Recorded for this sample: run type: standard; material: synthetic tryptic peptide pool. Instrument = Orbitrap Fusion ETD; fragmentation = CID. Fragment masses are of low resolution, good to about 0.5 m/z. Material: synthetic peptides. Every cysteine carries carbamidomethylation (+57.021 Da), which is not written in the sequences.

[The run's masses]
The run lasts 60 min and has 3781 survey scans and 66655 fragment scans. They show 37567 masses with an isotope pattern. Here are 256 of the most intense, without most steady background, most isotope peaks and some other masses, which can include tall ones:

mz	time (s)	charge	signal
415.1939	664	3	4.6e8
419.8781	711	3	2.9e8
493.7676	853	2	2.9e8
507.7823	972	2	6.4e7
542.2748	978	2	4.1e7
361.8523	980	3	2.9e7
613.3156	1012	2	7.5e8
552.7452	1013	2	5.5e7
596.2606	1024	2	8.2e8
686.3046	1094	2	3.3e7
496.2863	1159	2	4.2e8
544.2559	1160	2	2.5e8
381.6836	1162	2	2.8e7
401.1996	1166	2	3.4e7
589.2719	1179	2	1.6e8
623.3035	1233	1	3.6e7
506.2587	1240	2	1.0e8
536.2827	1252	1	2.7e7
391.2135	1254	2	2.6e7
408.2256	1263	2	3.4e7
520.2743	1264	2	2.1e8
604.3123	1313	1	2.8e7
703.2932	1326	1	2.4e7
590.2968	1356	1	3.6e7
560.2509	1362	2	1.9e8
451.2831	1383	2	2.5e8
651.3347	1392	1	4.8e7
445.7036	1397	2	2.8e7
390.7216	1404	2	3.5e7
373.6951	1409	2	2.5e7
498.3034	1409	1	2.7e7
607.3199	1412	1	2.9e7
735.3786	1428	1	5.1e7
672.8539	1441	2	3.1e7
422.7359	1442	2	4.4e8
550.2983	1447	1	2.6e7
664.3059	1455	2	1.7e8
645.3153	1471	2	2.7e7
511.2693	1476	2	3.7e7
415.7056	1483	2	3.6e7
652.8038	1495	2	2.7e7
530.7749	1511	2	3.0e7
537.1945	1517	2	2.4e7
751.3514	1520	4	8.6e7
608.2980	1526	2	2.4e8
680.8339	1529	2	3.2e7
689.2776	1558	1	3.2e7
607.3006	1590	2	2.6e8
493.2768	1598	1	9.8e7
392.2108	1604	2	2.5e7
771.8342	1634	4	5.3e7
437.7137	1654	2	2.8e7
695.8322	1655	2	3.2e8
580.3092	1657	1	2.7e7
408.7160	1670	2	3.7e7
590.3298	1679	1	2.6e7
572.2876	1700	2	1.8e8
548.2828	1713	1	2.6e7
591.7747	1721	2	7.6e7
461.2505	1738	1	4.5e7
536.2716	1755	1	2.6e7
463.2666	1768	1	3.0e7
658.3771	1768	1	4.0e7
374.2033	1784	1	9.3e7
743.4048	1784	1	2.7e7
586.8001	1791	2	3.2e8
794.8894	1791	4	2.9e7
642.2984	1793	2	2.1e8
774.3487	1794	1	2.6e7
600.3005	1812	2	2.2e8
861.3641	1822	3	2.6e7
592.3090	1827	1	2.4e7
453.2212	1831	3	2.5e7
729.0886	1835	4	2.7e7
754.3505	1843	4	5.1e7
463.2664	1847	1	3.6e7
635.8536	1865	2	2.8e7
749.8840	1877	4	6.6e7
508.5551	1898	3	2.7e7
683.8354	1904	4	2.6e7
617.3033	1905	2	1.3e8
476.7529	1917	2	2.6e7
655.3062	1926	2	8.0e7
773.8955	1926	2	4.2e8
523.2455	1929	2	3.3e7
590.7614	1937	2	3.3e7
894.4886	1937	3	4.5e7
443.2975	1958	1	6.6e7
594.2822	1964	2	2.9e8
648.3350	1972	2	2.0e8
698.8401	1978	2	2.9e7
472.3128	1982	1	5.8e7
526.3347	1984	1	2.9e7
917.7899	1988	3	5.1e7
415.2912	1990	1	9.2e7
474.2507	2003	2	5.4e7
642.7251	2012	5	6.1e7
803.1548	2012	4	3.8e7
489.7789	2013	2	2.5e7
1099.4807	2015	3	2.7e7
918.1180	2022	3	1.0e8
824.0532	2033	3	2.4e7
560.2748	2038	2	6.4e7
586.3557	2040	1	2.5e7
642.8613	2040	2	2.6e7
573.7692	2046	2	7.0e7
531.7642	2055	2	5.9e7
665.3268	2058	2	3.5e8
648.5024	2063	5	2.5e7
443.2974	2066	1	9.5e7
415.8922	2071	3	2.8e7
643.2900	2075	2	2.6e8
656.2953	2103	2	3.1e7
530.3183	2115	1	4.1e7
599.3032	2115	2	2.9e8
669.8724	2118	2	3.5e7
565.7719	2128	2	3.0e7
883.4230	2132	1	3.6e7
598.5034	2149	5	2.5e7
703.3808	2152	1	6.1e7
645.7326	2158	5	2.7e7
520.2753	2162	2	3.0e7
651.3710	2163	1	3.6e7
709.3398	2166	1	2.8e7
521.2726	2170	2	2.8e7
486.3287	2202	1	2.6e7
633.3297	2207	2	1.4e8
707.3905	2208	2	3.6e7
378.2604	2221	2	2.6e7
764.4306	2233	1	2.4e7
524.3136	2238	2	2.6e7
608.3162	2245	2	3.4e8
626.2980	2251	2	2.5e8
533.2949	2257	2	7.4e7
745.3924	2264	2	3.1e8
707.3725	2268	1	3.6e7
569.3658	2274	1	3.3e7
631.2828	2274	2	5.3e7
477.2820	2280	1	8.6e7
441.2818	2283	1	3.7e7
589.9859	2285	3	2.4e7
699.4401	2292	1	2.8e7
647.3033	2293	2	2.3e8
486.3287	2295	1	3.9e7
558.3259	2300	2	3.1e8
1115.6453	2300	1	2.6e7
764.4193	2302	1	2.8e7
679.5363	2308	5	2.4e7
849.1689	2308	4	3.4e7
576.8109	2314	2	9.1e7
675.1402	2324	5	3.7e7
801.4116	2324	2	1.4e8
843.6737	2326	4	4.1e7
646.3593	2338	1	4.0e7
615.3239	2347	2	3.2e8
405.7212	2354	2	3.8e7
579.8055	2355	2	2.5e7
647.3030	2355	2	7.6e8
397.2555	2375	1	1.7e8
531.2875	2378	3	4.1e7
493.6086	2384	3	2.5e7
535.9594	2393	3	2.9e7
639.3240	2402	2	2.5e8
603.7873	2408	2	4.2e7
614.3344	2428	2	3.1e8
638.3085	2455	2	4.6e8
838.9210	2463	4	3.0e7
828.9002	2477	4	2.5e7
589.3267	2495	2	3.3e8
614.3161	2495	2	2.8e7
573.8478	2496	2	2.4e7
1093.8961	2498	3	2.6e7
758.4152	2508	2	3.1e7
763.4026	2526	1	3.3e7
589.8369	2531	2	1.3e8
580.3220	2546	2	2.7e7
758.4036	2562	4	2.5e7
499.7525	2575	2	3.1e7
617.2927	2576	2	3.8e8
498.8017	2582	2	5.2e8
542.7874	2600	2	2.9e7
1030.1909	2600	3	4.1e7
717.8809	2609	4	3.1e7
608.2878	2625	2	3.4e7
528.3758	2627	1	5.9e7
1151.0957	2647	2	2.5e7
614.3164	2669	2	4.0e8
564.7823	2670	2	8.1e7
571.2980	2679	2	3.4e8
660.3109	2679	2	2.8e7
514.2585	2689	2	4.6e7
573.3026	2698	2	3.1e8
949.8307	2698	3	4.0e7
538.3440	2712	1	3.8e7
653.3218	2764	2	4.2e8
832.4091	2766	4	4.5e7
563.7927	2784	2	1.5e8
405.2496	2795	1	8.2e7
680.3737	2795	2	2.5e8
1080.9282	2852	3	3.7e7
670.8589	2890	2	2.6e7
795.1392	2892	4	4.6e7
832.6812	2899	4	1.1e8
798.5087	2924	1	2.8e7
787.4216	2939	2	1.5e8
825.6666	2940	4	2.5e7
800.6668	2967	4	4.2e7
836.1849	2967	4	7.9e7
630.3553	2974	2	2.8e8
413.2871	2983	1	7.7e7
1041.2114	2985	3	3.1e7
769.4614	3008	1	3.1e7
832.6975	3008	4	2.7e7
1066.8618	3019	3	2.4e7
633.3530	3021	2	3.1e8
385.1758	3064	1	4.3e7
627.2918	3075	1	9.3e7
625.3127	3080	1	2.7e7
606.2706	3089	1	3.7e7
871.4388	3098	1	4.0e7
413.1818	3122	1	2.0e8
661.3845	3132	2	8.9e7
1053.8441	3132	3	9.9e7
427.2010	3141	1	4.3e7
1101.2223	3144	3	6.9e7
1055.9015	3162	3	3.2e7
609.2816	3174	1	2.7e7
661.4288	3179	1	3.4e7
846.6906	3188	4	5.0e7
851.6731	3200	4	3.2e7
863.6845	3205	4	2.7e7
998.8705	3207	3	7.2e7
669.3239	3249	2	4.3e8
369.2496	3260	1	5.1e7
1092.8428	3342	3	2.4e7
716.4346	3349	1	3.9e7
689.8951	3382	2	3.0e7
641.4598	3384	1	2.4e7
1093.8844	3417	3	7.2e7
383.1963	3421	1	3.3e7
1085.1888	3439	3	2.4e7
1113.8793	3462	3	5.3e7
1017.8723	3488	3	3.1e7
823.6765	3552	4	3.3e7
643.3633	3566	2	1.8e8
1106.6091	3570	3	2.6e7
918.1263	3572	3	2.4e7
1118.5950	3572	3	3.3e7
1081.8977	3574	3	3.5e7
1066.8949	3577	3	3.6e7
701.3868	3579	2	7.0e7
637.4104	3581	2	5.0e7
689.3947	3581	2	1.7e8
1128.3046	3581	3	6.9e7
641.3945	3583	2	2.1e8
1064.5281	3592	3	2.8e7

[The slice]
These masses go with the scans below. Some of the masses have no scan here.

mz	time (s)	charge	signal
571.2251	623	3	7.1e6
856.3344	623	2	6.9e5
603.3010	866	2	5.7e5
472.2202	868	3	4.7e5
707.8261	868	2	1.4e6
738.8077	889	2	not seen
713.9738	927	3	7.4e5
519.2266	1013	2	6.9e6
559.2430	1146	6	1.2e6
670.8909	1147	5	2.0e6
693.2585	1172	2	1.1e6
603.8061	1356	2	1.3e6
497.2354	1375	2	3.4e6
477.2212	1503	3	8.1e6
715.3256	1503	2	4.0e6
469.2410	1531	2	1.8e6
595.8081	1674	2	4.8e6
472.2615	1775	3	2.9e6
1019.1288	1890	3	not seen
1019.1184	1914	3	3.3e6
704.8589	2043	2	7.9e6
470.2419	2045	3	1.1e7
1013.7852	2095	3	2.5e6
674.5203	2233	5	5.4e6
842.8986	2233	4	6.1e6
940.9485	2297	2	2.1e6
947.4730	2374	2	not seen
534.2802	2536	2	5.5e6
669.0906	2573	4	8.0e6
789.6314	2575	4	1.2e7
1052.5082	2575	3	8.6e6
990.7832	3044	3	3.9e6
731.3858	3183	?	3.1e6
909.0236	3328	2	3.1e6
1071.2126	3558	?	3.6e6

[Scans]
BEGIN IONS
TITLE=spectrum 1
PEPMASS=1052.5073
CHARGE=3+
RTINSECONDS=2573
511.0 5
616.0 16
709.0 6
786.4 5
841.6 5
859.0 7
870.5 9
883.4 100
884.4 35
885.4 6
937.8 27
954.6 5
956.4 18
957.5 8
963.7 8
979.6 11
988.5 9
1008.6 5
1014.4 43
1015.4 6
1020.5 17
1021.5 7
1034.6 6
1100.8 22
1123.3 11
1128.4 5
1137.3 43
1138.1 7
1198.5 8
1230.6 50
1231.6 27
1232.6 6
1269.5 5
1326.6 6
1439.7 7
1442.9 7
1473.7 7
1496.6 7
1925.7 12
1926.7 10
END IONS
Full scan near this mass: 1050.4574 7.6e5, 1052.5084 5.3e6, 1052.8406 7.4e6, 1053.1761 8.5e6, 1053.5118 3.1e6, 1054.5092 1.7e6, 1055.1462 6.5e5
Best candidate: DTEGPRQGDLEAGLGWGWPLHPGSNQGAPR (90%)
Fragment assignments:
y10++ 511.0
y12++ 616.0
y13++ 709.0
y8 786.4
y16++ 859.0
b17++ 870.5
y9 883.4
y9 M+1 884.4
y27+++ 937.8
b18-H2O++ 954.6
b9 956.4
b9 M+1 957.5
b18++ 963.7
y19++ 979.6
b29-H2O+++ 988.5
y29+++ 1014.4
y10 1020.5
y10 M+1 1021.5
y21++ 1100.8
b21++ 1137.3
b11 1198.5
y12 1230.6
y12 M+1 1231.6
b12 1269.5
b13 1326.6
b14 1439.7
b28++ 1442.9
y14 1473.7
b15 1496.6
b18 1925.7
b18 M+1 1926.7

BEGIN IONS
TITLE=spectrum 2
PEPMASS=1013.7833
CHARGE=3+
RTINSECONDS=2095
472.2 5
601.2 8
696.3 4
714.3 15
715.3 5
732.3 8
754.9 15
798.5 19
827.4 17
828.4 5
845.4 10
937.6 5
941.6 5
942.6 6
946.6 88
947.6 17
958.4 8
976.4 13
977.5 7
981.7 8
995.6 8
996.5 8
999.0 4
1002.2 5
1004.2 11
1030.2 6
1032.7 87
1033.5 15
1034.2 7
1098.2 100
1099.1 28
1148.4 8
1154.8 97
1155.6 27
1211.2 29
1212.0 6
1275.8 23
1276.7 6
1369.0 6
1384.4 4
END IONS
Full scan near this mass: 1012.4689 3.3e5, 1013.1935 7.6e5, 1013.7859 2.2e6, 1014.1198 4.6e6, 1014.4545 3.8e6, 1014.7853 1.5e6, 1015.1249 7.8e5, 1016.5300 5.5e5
Best candidate: ESSGEEIIMGDPAQSPESKDSTEMSLER (90%)
Fragment assignments:
b5-H2O 472.2
b6-H2O 601.2
b7-H2O 714.3
b7-H2O M+1 715.3
b7 732.3
y13++ 754.9
y14++ 798.5
b8-H2O 827.4
b8-H2O M+1 828.4
b8 845.4
y17-H2O++ 937.6
y17++ 946.6
b9-H2O 958.4
b9 976.4
b9 M+1 977.5
y18++ 1004.2
y19++ 1032.7
y20++ 1098.2
b11 1148.4
y21++ 1154.8
y22++ 1211.2
y23++ 1275.8

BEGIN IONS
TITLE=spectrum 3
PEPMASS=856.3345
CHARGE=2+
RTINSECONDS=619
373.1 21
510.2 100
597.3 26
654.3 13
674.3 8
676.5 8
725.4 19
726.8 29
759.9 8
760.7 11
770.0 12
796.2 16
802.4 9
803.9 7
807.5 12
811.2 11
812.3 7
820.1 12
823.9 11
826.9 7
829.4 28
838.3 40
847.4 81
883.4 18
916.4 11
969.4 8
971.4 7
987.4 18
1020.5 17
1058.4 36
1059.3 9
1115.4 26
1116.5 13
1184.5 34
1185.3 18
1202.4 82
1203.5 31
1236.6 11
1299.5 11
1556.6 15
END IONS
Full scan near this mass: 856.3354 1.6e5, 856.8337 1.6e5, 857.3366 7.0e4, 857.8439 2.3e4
Best candidate: GSDTDSEHSAAGSPPCH (99%)
Fragment assignments:
y4 510.2
y5 597.3
y6 654.3
b7-H2O 674.3
y13++ 676.5
y7 725.4
y14++ 726.8
b8 829.4
prec-H2O++ 847.4
y9 883.4
b9 916.4
b10-H2O 969.4
b10 987.4
y10 1020.5
b11 1058.4
b11 M+1 1059.3
b12 1115.4
b12 M+1 1116.5
b13-H2O 1184.5
b13-H2O M+1 1185.3
b13 1202.4
b13 M+1 1203.5
y12 1236.6
b14 1299.5
b16 1556.6

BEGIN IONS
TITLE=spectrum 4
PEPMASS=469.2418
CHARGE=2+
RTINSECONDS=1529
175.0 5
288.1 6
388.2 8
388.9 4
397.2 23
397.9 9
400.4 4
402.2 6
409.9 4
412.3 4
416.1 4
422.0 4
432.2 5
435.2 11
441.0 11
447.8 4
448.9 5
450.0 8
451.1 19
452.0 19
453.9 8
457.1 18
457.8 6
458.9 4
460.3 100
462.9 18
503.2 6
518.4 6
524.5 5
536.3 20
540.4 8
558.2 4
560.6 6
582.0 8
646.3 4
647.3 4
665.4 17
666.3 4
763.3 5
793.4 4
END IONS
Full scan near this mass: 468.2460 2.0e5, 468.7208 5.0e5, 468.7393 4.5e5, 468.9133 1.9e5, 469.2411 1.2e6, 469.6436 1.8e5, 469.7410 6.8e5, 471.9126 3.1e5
Best candidate: GSQETFLR (99%)
Fragment assignments:
y1 175.0
y2 288.1
y6++ 397.2
b4 402.2
y3 435.2
y7++ 441.0
prec-H2O++ 460.3
b5 503.2
y4 536.3
y5 665.4
y5 M+1 666.3
b7 763.3
y6 793.4

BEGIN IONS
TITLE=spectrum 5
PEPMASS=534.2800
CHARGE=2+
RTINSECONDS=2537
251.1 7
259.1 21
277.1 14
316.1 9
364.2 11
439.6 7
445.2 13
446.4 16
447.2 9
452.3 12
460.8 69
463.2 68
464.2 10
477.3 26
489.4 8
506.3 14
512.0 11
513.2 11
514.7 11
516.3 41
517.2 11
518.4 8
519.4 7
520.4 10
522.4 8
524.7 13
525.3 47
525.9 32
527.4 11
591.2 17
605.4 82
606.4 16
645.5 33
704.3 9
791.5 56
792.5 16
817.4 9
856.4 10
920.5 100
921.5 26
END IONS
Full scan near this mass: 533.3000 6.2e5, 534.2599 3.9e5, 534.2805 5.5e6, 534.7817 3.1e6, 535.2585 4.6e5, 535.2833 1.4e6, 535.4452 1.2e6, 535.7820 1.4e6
Best candidate: LHLLQWEE (99%)
Fragment assignments:
b2 251.1
y2-H2O 259.1
y2 277.1
b3 364.2
y3-H2O 445.2
b7++ 460.8
y3 463.2
y3 M+1 464.2
b4 477.3
prec-H2O++ 525.3
y4 591.2
b5 605.4
b5 M+1 606.4
y5 704.3
b6 791.5
b6 M+1 792.5
y6 817.4
b7 920.5
b7 M+1 921.5

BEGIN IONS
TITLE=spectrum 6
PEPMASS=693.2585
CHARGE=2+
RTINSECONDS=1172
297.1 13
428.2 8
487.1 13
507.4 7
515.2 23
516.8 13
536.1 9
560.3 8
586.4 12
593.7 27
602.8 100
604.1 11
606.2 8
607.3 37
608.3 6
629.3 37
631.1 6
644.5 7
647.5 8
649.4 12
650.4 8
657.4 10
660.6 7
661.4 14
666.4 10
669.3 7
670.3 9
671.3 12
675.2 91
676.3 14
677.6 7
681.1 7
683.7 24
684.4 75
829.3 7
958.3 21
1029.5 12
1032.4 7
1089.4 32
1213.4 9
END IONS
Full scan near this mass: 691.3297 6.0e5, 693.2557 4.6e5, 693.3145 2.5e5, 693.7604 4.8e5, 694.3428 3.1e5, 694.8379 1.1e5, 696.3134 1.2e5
Best candidate: TASQHCGSEMDY (99%)
Fragment assignments:
y2 297.1
y3 428.2
b5-H2O 507.4
b11++ 602.8
y10++ 607.3
prec-H2O++ 684.4
b8 829.3
b9 958.3
b10 1089.4
y10 1213.4

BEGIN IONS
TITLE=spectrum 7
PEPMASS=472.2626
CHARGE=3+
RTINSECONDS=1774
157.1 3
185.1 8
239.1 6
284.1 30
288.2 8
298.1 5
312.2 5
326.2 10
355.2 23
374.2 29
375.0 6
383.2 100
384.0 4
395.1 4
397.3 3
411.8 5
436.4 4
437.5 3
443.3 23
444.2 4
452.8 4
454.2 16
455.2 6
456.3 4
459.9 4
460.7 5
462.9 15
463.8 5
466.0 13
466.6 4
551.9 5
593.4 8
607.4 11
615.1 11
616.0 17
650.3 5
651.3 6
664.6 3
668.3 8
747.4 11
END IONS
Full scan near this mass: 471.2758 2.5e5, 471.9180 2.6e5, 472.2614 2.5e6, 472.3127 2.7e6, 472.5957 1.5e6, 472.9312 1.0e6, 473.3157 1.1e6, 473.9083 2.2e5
Best candidate: SPQKLNPGFDLAK (99%)
Fragment assignments:
b2 185.1
y7++ or b7-H2O++ 374.2
b7++ 383.2
b8++ 411.8
y12+++ 443.3
y10++ 551.9
y5 593.4
y11++ 616.0
y12++ 664.6
b6 668.3
y7 747.4

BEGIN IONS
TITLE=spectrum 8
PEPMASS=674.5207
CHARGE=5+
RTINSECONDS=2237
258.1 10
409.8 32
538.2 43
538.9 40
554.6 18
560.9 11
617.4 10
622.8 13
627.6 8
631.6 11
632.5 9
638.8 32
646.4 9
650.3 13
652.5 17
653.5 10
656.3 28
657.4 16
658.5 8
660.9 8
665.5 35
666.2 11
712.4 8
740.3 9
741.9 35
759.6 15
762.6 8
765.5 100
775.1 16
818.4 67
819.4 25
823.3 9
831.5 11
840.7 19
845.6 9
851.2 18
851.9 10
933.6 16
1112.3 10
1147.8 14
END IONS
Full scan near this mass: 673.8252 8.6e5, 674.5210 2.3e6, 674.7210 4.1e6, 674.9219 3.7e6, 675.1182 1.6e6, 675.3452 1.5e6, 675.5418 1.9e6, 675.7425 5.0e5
Best candidate: HSQHSFLEPEASESIWKTGAAPCPAEQAFR (90%)
Fragment assignments:
y7++ 409.8
y9++ 538.2
b15+++ 560.9
b16+++ 622.8
y5 650.3
b17+++ 665.5
b13++ 740.3
b20+++ 741.9
b21+++ 765.5
y7 818.4
b15-H2O++ 831.5
b15++ 840.7
y15++ 845.6
b23+++ 851.2
b16++ 933.6
b20++ 1112.3
b21++ 1147.8

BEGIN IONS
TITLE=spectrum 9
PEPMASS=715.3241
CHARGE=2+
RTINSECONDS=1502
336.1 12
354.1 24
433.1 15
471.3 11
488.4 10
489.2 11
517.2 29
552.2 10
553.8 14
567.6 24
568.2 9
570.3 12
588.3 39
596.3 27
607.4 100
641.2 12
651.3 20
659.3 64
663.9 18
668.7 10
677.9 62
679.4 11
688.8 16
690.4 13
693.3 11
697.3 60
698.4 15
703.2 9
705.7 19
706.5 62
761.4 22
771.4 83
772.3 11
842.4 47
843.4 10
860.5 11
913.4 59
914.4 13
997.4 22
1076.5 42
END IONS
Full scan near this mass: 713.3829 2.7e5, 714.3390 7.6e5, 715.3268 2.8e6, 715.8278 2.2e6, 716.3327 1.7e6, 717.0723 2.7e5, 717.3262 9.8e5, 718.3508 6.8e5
Best candidate: SEHYAAPQLHGYG (90%)
Fragment assignments:
b3-H2O 336.1
b3 354.1
y4 433.1
a4 489.2
b4 517.2
b5-H2O 570.3
b5 588.3
b11++ 596.3
y11++ 607.4
b6-H2O 641.2
b6 659.3
b12++ 677.9
prec-H2O++ 706.5
y7 771.4
y7 M+1 772.3
y8 842.4
y8 M+1 843.4
y9 913.4
y9 M+1 914.4
b9 997.4
y10 1076.5

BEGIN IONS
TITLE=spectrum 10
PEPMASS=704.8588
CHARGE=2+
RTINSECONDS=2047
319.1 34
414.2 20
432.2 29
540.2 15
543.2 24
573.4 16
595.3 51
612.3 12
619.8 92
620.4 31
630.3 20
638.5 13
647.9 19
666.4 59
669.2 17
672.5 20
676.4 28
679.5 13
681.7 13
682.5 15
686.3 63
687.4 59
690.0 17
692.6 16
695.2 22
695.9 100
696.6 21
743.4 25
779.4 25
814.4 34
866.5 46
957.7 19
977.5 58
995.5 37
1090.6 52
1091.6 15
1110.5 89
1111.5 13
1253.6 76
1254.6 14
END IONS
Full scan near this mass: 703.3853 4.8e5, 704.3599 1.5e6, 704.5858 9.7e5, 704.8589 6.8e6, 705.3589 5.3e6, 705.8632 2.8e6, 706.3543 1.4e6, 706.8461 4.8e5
Best candidate: GLKDESLAYIYH (99%)
Fragment assignments:
y2 319.1
b4 414.2
y3 432.2
b5 543.2
y4 595.3
b6-H2O 612.3
y10++ 619.8
b6 630.3
y5 666.4
y11++ 676.4
prec-H2O++ 695.9
b7 743.4
y6 779.4
b8 814.4
y7 866.5
b9 977.5
y8 995.5
b10 1090.6
b10 M+1 1091.6
y9 1110.5
y9 M+1 1111.5
b11 1253.6
b11 M+1 1254.6

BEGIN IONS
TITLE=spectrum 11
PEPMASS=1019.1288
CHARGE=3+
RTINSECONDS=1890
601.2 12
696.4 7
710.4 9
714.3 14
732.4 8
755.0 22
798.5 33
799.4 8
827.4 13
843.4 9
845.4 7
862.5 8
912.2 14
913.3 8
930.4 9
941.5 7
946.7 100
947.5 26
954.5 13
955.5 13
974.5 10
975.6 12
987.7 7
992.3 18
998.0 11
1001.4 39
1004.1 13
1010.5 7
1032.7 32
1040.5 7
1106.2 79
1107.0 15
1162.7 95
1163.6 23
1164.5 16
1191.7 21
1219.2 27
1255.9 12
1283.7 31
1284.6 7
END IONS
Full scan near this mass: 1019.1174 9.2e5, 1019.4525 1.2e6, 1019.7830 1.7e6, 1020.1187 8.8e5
Against scan 2, the neutral mass is about 16.04 Da heavier. The peaks in common include scan 2's b7, b8, y13++, y14++, y17++, y18++ and y19++. Shifted by that mass, divided by the ion's charge: that scan's b9 to 992.3, y20++ to 1106.2, y21++ to 1162.7, y22++ to 1219.2, y23++ to 1283.7.
Best candidate: ESSGEEIIM(+15.99)GDPAQSPESKDSTEMSLER (90%)
Fragment assignments:
b6-H2O 601.2
b7-H2O 714.3
b7 732.4
y13++ 755.0
y14++ 798.5
b8-H2O 827.4
b8 845.4
y15++ 862.5
y17++ 946.7
b9-H2O 974.5
b9 992.3
y18++ 1004.1
y19++ 1032.7
y20++ 1106.2
y21++ 1162.7
y22++ 1219.2
y23++ 1283.7

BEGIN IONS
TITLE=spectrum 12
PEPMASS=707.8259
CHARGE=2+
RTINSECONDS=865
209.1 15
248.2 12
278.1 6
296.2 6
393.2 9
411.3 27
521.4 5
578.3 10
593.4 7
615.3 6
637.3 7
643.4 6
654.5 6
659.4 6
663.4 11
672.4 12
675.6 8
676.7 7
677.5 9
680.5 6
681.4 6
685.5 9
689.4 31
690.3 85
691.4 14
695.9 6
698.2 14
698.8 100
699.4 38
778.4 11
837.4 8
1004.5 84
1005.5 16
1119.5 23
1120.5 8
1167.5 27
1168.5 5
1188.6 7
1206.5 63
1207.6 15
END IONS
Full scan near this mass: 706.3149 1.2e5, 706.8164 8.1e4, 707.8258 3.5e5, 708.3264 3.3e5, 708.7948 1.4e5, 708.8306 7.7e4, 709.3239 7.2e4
Best candidate: AHSDPESLGGTDTK (99%)
Fragment assignments:
b2 209.1
y2 248.2
b3-H2O 278.1
b3 296.2
b4-H2O 393.2
b4 411.3
y5 521.4
y6 578.3
b6 637.3
y13-H2O++ 663.4
y13++ 672.4
y7 691.4
prec-H2O++ 698.8
y8 778.4
b8 837.4
y10 1004.5
y10 M+1 1005.5
y11 1119.5
y11 M+1 1120.5
b12 1167.5
b12 M+1 1168.5
y12-H2O 1188.6
y12 1206.5
y12 M+1 1207.6

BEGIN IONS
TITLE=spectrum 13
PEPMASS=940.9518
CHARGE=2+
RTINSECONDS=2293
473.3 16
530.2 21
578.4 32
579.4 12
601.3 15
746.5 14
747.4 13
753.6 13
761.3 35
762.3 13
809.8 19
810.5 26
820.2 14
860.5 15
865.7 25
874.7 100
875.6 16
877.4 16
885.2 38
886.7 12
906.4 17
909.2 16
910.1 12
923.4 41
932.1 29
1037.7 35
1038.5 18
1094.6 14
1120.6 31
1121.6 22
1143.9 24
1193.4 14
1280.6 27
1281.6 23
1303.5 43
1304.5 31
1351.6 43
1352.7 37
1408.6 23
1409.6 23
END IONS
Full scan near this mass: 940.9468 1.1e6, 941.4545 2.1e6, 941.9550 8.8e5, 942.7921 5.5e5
Best candidate: VVHELPACTLCAGPLED (99%)
Fragment assignments:
y4 473.3
y5 530.2
b5 578.4
b5 M+1 579.4
y6 601.3
b7 746.5
b14++ 753.6
y7 761.3
y7 M+1 762.3
b16++ 874.7
b8 906.4
prec-H2O++ 932.1
b10 1120.6
b10 M+1 1121.6
b11 1280.6
b11 M+1 1281.6
y12 1303.5
y12 M+1 1304.5
b12 1351.6
b12 M+1 1352.7
b13 1408.6
b13 M+1 1409.6

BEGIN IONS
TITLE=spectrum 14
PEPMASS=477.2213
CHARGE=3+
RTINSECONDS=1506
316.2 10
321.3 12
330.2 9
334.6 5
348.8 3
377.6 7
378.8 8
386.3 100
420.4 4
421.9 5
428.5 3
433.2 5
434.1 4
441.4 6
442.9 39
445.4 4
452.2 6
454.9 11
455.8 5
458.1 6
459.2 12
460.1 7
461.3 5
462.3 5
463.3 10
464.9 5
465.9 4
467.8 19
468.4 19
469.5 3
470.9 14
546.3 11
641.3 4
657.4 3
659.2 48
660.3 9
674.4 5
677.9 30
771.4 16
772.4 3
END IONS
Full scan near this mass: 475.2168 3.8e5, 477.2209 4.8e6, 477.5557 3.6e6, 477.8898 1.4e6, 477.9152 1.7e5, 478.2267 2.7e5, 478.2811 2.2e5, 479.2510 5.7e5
Same neutral mass as scan 9, in a different charge state and at about the same time. The peaks in common include scan 9's b6, b12++, y4 and y7.
Best candidate: SEHYAAPQLHGYG (99%)
Fragment assignments:
b6-H2O++ 321.3
b6++ 330.2
b7++ 378.8
y7++ 386.3
y8++ 421.9
y4 433.2
b8++ 442.9
y5 546.3
b6-H2O 641.3
b6 659.2
b6 M+1 660.3
y6 674.4
b12++ 677.9
y7 771.4
y7 M+1 772.4

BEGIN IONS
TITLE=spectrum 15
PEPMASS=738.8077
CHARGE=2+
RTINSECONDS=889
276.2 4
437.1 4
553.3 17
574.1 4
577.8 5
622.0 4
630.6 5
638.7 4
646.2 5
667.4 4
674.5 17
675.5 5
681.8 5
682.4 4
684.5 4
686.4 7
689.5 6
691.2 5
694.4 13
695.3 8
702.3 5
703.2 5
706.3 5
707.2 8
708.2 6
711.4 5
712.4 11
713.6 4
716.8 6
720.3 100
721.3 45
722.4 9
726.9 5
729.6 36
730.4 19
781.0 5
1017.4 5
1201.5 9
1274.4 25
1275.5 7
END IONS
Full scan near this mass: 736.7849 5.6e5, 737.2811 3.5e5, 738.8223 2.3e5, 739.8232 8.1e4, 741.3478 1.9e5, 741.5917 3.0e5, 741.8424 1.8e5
Best candidate: GESSVQNEQEGEPS (75%)
Fragment assignments:
y6 646.2
b7 702.3
prec-H2O++ 729.6
y9 1017.4
b12 1274.4
b12 M+1 1275.5

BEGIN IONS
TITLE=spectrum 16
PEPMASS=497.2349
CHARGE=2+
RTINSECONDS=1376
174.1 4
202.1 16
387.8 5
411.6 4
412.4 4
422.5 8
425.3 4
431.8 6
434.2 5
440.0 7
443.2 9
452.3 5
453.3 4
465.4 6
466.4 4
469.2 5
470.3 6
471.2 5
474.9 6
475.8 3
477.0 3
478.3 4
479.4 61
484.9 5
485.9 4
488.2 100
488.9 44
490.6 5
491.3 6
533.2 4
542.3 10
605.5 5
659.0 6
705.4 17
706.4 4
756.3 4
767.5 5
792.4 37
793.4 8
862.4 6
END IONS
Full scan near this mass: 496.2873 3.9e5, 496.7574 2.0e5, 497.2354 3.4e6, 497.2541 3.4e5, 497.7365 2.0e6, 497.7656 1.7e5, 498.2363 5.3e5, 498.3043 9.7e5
Best candidate: NSSYVHSSL (99%)
Fragment assignments:
a2 174.1
b2 202.1
y4-H2O 425.3
b4-H2O 434.2
y4 443.2
b4 452.3
prec-H2O++ 488.2
b5-H2O 533.2
y5 542.3
y6 705.4
y6 M+1 706.4
y7 792.4
y7 M+1 793.4
b8 862.4

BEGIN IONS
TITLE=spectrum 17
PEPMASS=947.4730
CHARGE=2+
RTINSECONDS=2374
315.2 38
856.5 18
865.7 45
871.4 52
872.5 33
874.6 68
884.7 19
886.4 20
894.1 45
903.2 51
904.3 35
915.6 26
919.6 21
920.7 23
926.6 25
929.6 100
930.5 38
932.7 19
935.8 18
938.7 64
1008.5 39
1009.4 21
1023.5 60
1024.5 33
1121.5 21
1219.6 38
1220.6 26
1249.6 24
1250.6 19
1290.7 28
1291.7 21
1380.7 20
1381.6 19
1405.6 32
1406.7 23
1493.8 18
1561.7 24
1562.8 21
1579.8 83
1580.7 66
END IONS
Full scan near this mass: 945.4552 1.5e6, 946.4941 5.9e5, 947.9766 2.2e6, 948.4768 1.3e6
Best candidate: LGELTMQLHPVADSSPAGA (99%)
Fragment assignments:
y4 315.2
y10 871.4
y10 M+1 872.5
b17++ 874.6
b8 886.4
b18++ 903.2
prec-H2O++ 938.7
y11 1008.5
y11 M+1 1009.4
b9 1023.5
b9 M+1 1024.5
y12 1121.5
b11 1219.6
b11 M+1 1220.6
y13 1249.6
y13 M+1 1250.6
b12 1290.7
b12 M+1 1291.7
y14 1380.7
y14 M+1 1381.6
b13 1405.6
b13 M+1 1406.7
b15-H2O 1561.7
b15 1579.8
b15 M+1 1580.7

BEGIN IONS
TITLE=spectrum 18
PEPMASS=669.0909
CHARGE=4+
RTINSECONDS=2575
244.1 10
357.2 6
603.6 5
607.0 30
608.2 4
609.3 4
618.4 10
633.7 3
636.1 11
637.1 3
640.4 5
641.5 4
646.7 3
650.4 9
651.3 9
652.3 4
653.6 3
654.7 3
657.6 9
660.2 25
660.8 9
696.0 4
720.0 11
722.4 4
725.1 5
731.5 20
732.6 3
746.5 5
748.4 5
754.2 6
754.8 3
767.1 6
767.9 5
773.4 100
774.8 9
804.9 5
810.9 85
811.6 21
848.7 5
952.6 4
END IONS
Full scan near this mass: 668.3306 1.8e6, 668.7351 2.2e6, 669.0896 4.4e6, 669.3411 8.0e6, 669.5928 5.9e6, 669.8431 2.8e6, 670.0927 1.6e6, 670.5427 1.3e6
Best candidate: DQLGSSFHLHLPEPHIFQSEGKIG (99%)
Fragment assignments:
b2 244.1
y11++ 607.0
b11++ 618.4
y13++ 720.0
b13++ 731.5
y21+++ 773.4
y22+++ 810.9

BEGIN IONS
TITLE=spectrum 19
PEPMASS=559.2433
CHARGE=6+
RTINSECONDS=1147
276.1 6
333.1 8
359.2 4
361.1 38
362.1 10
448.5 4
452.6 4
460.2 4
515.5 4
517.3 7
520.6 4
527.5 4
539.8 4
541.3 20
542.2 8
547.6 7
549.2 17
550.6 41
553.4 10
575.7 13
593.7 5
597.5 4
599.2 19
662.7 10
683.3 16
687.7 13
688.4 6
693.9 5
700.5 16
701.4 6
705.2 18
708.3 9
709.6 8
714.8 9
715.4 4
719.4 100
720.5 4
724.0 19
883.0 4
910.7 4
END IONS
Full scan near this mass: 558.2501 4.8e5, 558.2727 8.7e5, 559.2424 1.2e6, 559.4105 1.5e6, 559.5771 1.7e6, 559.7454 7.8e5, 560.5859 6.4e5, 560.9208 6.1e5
Best candidate: HSQHQPPHLHFEEQGCEGDHEETSGVGER (90%)
Fragment assignments:
y3 361.1
y3 M+1 362.1
y4 460.2
y5 517.3
y10++ 550.6
y7-NH3 688.4
y7 705.2
b6 715.4

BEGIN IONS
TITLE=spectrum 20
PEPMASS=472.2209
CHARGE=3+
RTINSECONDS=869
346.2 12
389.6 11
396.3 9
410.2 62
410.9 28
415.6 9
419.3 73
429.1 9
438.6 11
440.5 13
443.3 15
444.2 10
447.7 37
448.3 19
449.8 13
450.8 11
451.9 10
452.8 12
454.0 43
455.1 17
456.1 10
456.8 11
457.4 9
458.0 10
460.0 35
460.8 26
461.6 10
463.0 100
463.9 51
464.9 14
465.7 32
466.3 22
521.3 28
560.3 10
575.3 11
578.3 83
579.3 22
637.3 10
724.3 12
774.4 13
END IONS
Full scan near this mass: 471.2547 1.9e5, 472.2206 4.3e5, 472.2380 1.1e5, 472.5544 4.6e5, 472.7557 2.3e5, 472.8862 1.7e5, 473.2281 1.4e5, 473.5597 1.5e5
Best candidate: AHSDPESLGGTDTK (99%)
Fragment assignments:
y7++ or y3-NH3 346.2
b8-H2O++ 410.2
b8++ 419.3
b9++ 447.7
y9++ 454.0
prec-H2O+++ 466.3
y5 521.3
y11++ or y6-H2O 560.3
y6 578.3
y6 M+1 579.3
b7 724.3

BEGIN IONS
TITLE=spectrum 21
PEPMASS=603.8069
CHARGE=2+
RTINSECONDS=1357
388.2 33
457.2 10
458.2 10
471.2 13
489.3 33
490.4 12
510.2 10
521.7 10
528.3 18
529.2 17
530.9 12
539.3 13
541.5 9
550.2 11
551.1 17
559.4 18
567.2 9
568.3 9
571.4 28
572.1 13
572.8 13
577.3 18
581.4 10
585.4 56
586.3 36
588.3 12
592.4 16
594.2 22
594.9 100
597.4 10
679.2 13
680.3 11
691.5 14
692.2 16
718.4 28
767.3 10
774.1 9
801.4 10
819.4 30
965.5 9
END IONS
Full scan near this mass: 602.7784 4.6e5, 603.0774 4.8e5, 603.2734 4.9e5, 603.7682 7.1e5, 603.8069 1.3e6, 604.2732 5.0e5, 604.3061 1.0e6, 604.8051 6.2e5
Best candidate: LKESLM(+15.99)TPGSGA (99%)
Fragment assignments:
y5 388.2
b4 458.2
y6-H2O 471.2
y6 489.3
y6 M+1 490.4
b5 571.4
prec-H2O++ 594.9
b6 718.4
b7-H2O 801.4
b7 819.4
y10 965.5

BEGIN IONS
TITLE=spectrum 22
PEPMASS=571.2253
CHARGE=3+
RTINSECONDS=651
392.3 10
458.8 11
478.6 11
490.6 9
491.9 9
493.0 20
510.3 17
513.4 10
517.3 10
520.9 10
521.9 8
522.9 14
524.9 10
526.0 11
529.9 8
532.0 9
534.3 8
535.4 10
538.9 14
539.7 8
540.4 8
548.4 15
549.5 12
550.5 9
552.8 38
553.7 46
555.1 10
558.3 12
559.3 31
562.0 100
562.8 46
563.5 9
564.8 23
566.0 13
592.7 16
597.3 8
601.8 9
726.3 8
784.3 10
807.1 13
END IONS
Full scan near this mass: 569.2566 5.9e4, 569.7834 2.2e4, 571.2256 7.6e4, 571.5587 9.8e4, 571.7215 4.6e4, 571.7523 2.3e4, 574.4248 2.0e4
Best candidate: GSDTDSEHSAAGSPPCH (75%)
Fragment assignments:
b9++ 458.8
y4 510.3
b11++ 529.9
b12++ 558.3
y5 597.3
b13++ 601.8
y15++ 784.3

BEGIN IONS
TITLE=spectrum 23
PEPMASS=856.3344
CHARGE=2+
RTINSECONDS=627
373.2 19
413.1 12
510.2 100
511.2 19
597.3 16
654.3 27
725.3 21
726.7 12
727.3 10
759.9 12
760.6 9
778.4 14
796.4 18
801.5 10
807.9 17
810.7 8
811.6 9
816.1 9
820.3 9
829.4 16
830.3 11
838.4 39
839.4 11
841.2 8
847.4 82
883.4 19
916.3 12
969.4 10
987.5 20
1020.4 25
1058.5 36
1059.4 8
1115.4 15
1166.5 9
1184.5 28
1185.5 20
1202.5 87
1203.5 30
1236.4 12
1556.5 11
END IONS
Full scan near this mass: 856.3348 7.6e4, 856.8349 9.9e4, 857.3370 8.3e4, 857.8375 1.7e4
Same precursor as scan 3 and at about the same time. Shared peaks include scan 3's b16, y4, y5, y6, y7, y9, y10 and y12.
Best candidate: GSDTDSEHSAAGSPPCH (99%)
Fragment assignments:
y3 413.1
y4 510.2
y4 M+1 511.2
y5 597.3
y6 654.3
y7 725.3
y8-H2O 778.4
y8 796.4
b8 829.4
b8 M+1 830.3
prec-H2O++ 847.4
y9 883.4
b9 916.3
b10-H2O 969.4
b10 987.5
y10 1020.4
b11 1058.5
b11 M+1 1059.4
b12 1115.4
b13-H2O 1184.5
b13-H2O M+1 1185.5
b13 1202.5
b13 M+1 1203.5
y12 1236.4
b16 1556.5

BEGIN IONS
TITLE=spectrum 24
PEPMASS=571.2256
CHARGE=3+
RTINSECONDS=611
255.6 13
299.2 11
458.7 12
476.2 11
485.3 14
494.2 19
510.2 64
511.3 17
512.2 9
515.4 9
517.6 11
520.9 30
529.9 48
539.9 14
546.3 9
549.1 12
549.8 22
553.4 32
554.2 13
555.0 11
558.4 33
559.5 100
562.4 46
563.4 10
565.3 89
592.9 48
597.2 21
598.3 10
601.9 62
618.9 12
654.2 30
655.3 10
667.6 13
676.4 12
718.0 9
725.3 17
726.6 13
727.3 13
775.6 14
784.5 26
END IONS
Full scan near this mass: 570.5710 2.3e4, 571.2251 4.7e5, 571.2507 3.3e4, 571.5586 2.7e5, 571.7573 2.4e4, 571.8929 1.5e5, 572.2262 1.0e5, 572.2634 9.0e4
The same neutral mass as scan 3, at another charge and at about the same time. Shared peaks include scan 3's y4, y5, y6, y7 and y13++.
Best candidate: GSDTDSEHSAAGSPPCH (99%)
Fragment assignments:
y4++ 255.6
y5++ 299.2
b9++ 458.7
b5 476.2
b10-H2O++ or y14+++ 485.3
b10++ 494.2
y4 510.2
y4 M+1 511.3
b11-H2O++ 520.9
b11++ 529.9
b12++ 558.4
prec-H2O+++ 565.3
b13-H2O++ 592.9
y5 597.2
y5 M+1 598.3
b13++ 601.9
y12++ 618.9
y6 654.2
y6 M+1 655.3
y13++ 676.4
y7 725.3
y15++ 784.5

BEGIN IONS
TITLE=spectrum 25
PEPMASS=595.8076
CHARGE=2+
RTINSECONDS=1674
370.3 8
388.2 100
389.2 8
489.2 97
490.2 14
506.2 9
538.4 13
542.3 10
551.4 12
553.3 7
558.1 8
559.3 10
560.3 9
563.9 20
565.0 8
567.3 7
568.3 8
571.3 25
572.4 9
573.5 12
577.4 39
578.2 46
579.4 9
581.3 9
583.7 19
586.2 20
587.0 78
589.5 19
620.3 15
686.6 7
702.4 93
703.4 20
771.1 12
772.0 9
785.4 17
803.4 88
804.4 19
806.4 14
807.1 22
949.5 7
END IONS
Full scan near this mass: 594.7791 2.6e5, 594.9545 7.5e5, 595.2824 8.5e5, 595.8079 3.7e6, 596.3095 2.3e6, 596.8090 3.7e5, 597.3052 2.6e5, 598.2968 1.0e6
Against scan 21, the neutral mass is about 16.00 Da lighter. Shared peaks include that scan's b5, y5 and y6. Shifted by that mass: scan 21's b6 to 702.4, b7 to 803.4, y10 to 949.5.
Best candidate: LKESLMTPGSGA (90%)
Fragment assignments:
y5 388.2
y5 M+1 389.2
y6 489.2
y6 M+1 490.2
b11++ 551.4
b5-H2O 553.3
b5 571.3
b5 M+1 572.4
prec-H2O++ 587.0
y7 620.3
b6 702.4
b6 M+1 703.4
b7-H2O 785.4
b7 803.4
b7 M+1 804.4
y10 949.5

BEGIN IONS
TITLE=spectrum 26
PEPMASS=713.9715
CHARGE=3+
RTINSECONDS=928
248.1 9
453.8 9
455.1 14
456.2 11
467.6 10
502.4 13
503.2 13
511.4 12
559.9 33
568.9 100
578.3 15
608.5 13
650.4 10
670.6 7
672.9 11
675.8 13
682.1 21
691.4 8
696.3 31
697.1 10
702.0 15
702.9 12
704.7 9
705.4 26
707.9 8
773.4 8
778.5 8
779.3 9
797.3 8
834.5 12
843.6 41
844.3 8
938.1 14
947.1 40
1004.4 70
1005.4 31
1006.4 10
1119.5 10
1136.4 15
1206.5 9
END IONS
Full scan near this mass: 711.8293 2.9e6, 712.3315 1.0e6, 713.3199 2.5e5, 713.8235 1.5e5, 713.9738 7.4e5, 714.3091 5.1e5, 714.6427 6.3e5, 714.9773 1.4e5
Relative to scan 12, the neutral mass is about 725.26 Da heavier. The peaks in common include scan 12's y2, y6, y7, y8, y10, y11 and y12. Moved by the same mass: scan 12's b4 to 1136.4 (b11 here).
Best candidate: DSDHPSSAHSDPESLGGTDTK (99%)
Fragment assignments:
y2 248.1
b4 455.1
b9++ 467.6
b10-H2O++ or y10++ 502.4
b10++ 511.4
b11++ 568.9
y6 578.3
y18+++ or b12-H2O++ 608.5
y20+++ 675.8
b13++ 682.1
y7 691.4
y8 778.5
b8-H2O 779.3
b8 797.3
y17-H2O++ 834.5
y17++ 843.6
b19-H2O++ 938.1
b19++ 947.1
y10 1004.4
y10 M+1 1005.4
y11 1119.5
b11 1136.4
y12 1206.5

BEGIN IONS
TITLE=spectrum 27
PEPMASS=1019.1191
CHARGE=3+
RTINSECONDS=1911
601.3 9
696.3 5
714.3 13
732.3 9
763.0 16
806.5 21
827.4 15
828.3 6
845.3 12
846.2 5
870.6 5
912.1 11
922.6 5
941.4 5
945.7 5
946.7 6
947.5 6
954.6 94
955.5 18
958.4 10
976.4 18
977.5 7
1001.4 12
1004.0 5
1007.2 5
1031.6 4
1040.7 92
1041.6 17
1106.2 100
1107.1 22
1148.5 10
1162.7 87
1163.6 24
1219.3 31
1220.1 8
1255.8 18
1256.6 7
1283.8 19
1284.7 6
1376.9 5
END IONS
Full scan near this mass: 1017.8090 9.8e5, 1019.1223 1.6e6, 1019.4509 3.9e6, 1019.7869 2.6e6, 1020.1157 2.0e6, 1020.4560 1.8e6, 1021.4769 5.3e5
The same precursor as scan 11 and at about the same time. A modification may sit on another residue here, which would move the fragments between the two sites. Shared peaks include scan 11's b7, b8, y20++, y21++, y22++ and y23++.
Best candidate: ESSGEEIIMGDPAQSPESKDSTEM(+15.99)SLER (90%)
Fragment assignments:
b6-H2O 601.3
b7 732.3
y13++ 763.0
y14++ 806.5
b8-H2O 827.4
b8-H2O M+1 828.3
b8 845.3
b8 M+1 846.2
y17++ 954.6
b9-H2O 958.4
b9 976.4
b9 M+1 977.5
y19-H2O++ 1031.6
y19++ 1040.7
y20++ 1106.2
b11 1148.5
y21++ 1162.7
y22++ 1219.3
y23++ 1283.8

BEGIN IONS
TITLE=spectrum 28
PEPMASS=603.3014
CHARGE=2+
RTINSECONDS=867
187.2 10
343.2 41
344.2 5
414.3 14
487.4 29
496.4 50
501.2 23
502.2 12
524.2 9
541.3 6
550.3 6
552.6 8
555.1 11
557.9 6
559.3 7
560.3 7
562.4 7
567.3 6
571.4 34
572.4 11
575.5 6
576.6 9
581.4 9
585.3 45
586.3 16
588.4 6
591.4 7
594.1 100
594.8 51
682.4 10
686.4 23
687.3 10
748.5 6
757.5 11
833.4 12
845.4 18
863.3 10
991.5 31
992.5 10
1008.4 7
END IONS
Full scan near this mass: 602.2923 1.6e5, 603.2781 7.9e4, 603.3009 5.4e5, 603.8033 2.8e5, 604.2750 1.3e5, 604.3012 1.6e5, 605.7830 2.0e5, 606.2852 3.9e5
Best candidate: TLGTM(+15.99)GQSAPAR (99%)
Fragment assignments:
a2 187.2
y3 343.2
y4 414.3
y10-H2O++ 487.4
y10++ 496.4
y5 501.2
b6-H2O 559.3
b6-NH3 560.3
prec-H2O++ 594.1
y7 686.4
y8 833.4
b9-H2O 845.4
b9 863.3
y10 991.5
y10 M+1 992.5

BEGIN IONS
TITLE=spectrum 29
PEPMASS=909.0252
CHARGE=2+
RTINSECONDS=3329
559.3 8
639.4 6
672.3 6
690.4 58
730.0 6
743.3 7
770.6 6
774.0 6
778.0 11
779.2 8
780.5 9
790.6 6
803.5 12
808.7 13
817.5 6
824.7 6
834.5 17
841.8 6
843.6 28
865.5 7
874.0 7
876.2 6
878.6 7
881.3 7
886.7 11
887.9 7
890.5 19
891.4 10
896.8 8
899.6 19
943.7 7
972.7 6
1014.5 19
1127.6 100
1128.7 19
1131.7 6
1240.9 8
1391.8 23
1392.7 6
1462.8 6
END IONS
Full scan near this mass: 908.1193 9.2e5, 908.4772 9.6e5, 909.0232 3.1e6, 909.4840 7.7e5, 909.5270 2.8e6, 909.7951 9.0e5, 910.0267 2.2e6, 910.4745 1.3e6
Best candidate: IQLAPAVHLALPTCSLL (90%)
Fragment assignments:
y6-H2O 672.3
y6 690.4
b15-H2O++ 778.0
y7 803.5
b16-H2O++ 834.5
b16++ or y16-H2O++ 843.6
b9 943.7
b10 1014.5
b11 1127.6
b11 M+1 1128.7
y13 1391.8
y13 M+1 1392.7
y14 1462.8

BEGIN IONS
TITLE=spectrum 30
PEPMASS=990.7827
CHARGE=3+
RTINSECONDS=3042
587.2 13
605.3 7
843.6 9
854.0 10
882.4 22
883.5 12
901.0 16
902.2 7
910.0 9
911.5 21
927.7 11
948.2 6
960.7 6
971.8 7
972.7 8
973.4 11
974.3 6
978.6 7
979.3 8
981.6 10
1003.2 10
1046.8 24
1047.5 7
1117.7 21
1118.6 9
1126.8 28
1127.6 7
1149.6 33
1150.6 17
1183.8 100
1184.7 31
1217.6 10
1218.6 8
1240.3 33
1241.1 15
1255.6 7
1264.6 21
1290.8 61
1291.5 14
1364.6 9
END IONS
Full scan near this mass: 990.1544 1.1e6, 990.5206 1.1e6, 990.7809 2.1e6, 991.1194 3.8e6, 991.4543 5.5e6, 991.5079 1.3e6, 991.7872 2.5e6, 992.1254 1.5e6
Best candidate: GDAFTINCSGFDQHGVDPAVFQAVFDR (90%)
Fragment assignments:
b6-H2O 587.2
b6 605.3
y15++ 843.6
b16++ 854.0
y7 882.4
y7 M+1 883.5
y16++ 901.0
y24+++ 910.0
b17++ 911.5
y26+++ 971.8
y8 981.6
y18++ 1003.2
y19++ 1046.8
y20++ 1126.8
y10 1149.6
y10 M+1 1150.6
y21++ 1183.8
y22++ 1240.3
y11 1264.6
y23++ 1290.8
y24++ 1364.6

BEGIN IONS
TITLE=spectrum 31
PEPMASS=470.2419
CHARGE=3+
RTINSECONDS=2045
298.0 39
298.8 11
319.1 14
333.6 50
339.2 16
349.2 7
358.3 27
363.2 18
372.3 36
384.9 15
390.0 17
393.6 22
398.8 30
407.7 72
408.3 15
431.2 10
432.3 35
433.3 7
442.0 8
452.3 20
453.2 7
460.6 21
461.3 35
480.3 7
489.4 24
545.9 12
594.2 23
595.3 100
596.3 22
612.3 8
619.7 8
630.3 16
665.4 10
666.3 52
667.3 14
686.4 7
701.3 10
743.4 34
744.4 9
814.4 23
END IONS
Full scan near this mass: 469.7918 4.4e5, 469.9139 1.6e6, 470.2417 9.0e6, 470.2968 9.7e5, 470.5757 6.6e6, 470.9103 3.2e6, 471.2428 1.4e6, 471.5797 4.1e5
Same neutral mass as scan 10, at another charge and at about the same time. Shared peaks include scan 10's b6, b7, b8, y2, y3, y4, y5 and y10++.
Best candidate: GLKDESLAYIYH (99%)
Fragment assignments:
y2 319.1
y5++ 333.6
b7-H2O++ 363.2
b7++ 372.3
b8-H2O++ 398.8
b8++ 407.7
y3 432.3
y3 M+1 433.3
b9-H2O++ 480.3
b9++ or y8-H2O++ 489.4
b10++ 545.9
y4 595.3
y4 M+1 596.3
b6-H2O 612.3
y10++ 619.7
b6 630.3
y5 666.3
y5 M+1 667.3
b7 743.4
b7 M+1 744.4
b8 814.4

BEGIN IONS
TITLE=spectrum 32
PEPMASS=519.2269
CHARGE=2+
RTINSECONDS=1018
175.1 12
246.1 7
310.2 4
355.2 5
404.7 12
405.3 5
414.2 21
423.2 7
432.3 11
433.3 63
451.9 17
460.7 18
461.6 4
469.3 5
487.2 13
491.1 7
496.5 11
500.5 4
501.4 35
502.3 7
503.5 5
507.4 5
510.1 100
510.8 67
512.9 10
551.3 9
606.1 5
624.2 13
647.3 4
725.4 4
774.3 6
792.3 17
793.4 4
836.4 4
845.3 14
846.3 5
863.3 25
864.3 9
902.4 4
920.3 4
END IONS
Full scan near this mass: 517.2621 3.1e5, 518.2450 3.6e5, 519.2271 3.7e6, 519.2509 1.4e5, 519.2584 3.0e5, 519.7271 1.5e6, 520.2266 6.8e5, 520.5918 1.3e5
Best candidate: GDGPCHPAAGV (99%)
Fragment assignments:
y2 175.1
y3 246.1
y8++ 404.7
y5 414.2
b9++ 432.3
y9++ 433.3
b10-H2O++ 451.9
b10++ 460.7
b5-H2O 469.3
b5 487.2
prec-H2O++ 510.1
y6 551.3
b6-H2O 606.1
b6 624.2
b8-H2O 774.3
b8 792.3
b8 M+1 793.4
b9-H2O 845.3
b9 863.3
b9 M+1 864.3
b10-H2O 902.4
b10 920.3

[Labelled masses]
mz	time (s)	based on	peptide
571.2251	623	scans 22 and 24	GSDTDSEHSAAGSPPCH
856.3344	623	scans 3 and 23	GSDTDSEHSAAGSPPCH
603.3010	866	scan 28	TLGTM(+15.99)GQSAPAR
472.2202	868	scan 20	AHSDPESLGGTDTK
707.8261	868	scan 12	AHSDPESLGGTDTK
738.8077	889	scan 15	GESSVQNEQEGEPS (uncertain)
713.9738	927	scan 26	DSDHPSSAHSDPESLGGTDTK
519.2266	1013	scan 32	GDGPCHPAAGV
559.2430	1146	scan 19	HSQHQPPHLHFEEQGCEGDHEETSGVGER
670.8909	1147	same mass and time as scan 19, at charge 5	HSQHQPPHLHFEEQGCEGDHEETSGVGER
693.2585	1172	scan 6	TASQHCGSEMDY
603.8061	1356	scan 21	LKESLM(+15.99)TPGSGA
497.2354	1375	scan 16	NSSYVHSSL
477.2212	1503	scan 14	SEHYAAPQLHGYG
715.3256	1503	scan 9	SEHYAAPQLHGYG
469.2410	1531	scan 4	GSQETFLR
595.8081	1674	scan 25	LKESLMTPGSGA
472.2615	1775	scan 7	SPQKLNPGFDLAK
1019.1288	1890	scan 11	ESSGEEIIM(+15.99)GDPAQSPESKDSTEMSLER
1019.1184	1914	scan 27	ESSGEEIIMGDPAQSPESKDSTEM(+15.99)SLER
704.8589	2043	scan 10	GLKDESLAYIYH
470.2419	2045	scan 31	GLKDESLAYIYH
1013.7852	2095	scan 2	ESSGEEIIMGDPAQSPESKDSTEMSLER
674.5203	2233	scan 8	HSQHSFLEPEASESIWKTGAAPCPAEQAFR
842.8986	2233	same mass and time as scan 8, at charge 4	HSQHSFLEPEASESIWKTGAAPCPAEQAFR
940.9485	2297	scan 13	VVHELPACTLCAGPLED
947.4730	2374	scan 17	LGELTMQLHPVADSSPAGA
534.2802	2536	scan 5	LHLLQWEE
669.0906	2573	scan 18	DQLGSSFHLHLPEPHIFQSEGKIG
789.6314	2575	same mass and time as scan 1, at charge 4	DTEGPRQGDLEAGLGWGWPLHPGSNQGAPR
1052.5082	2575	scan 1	DTEGPRQGDLEAGLGWGWPLHPGSNQGAPR
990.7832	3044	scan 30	GDAFTINCSGFDQHGVDPAVFQAVFDR
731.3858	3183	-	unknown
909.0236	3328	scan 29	IQLAPAVHLALPTCSLL
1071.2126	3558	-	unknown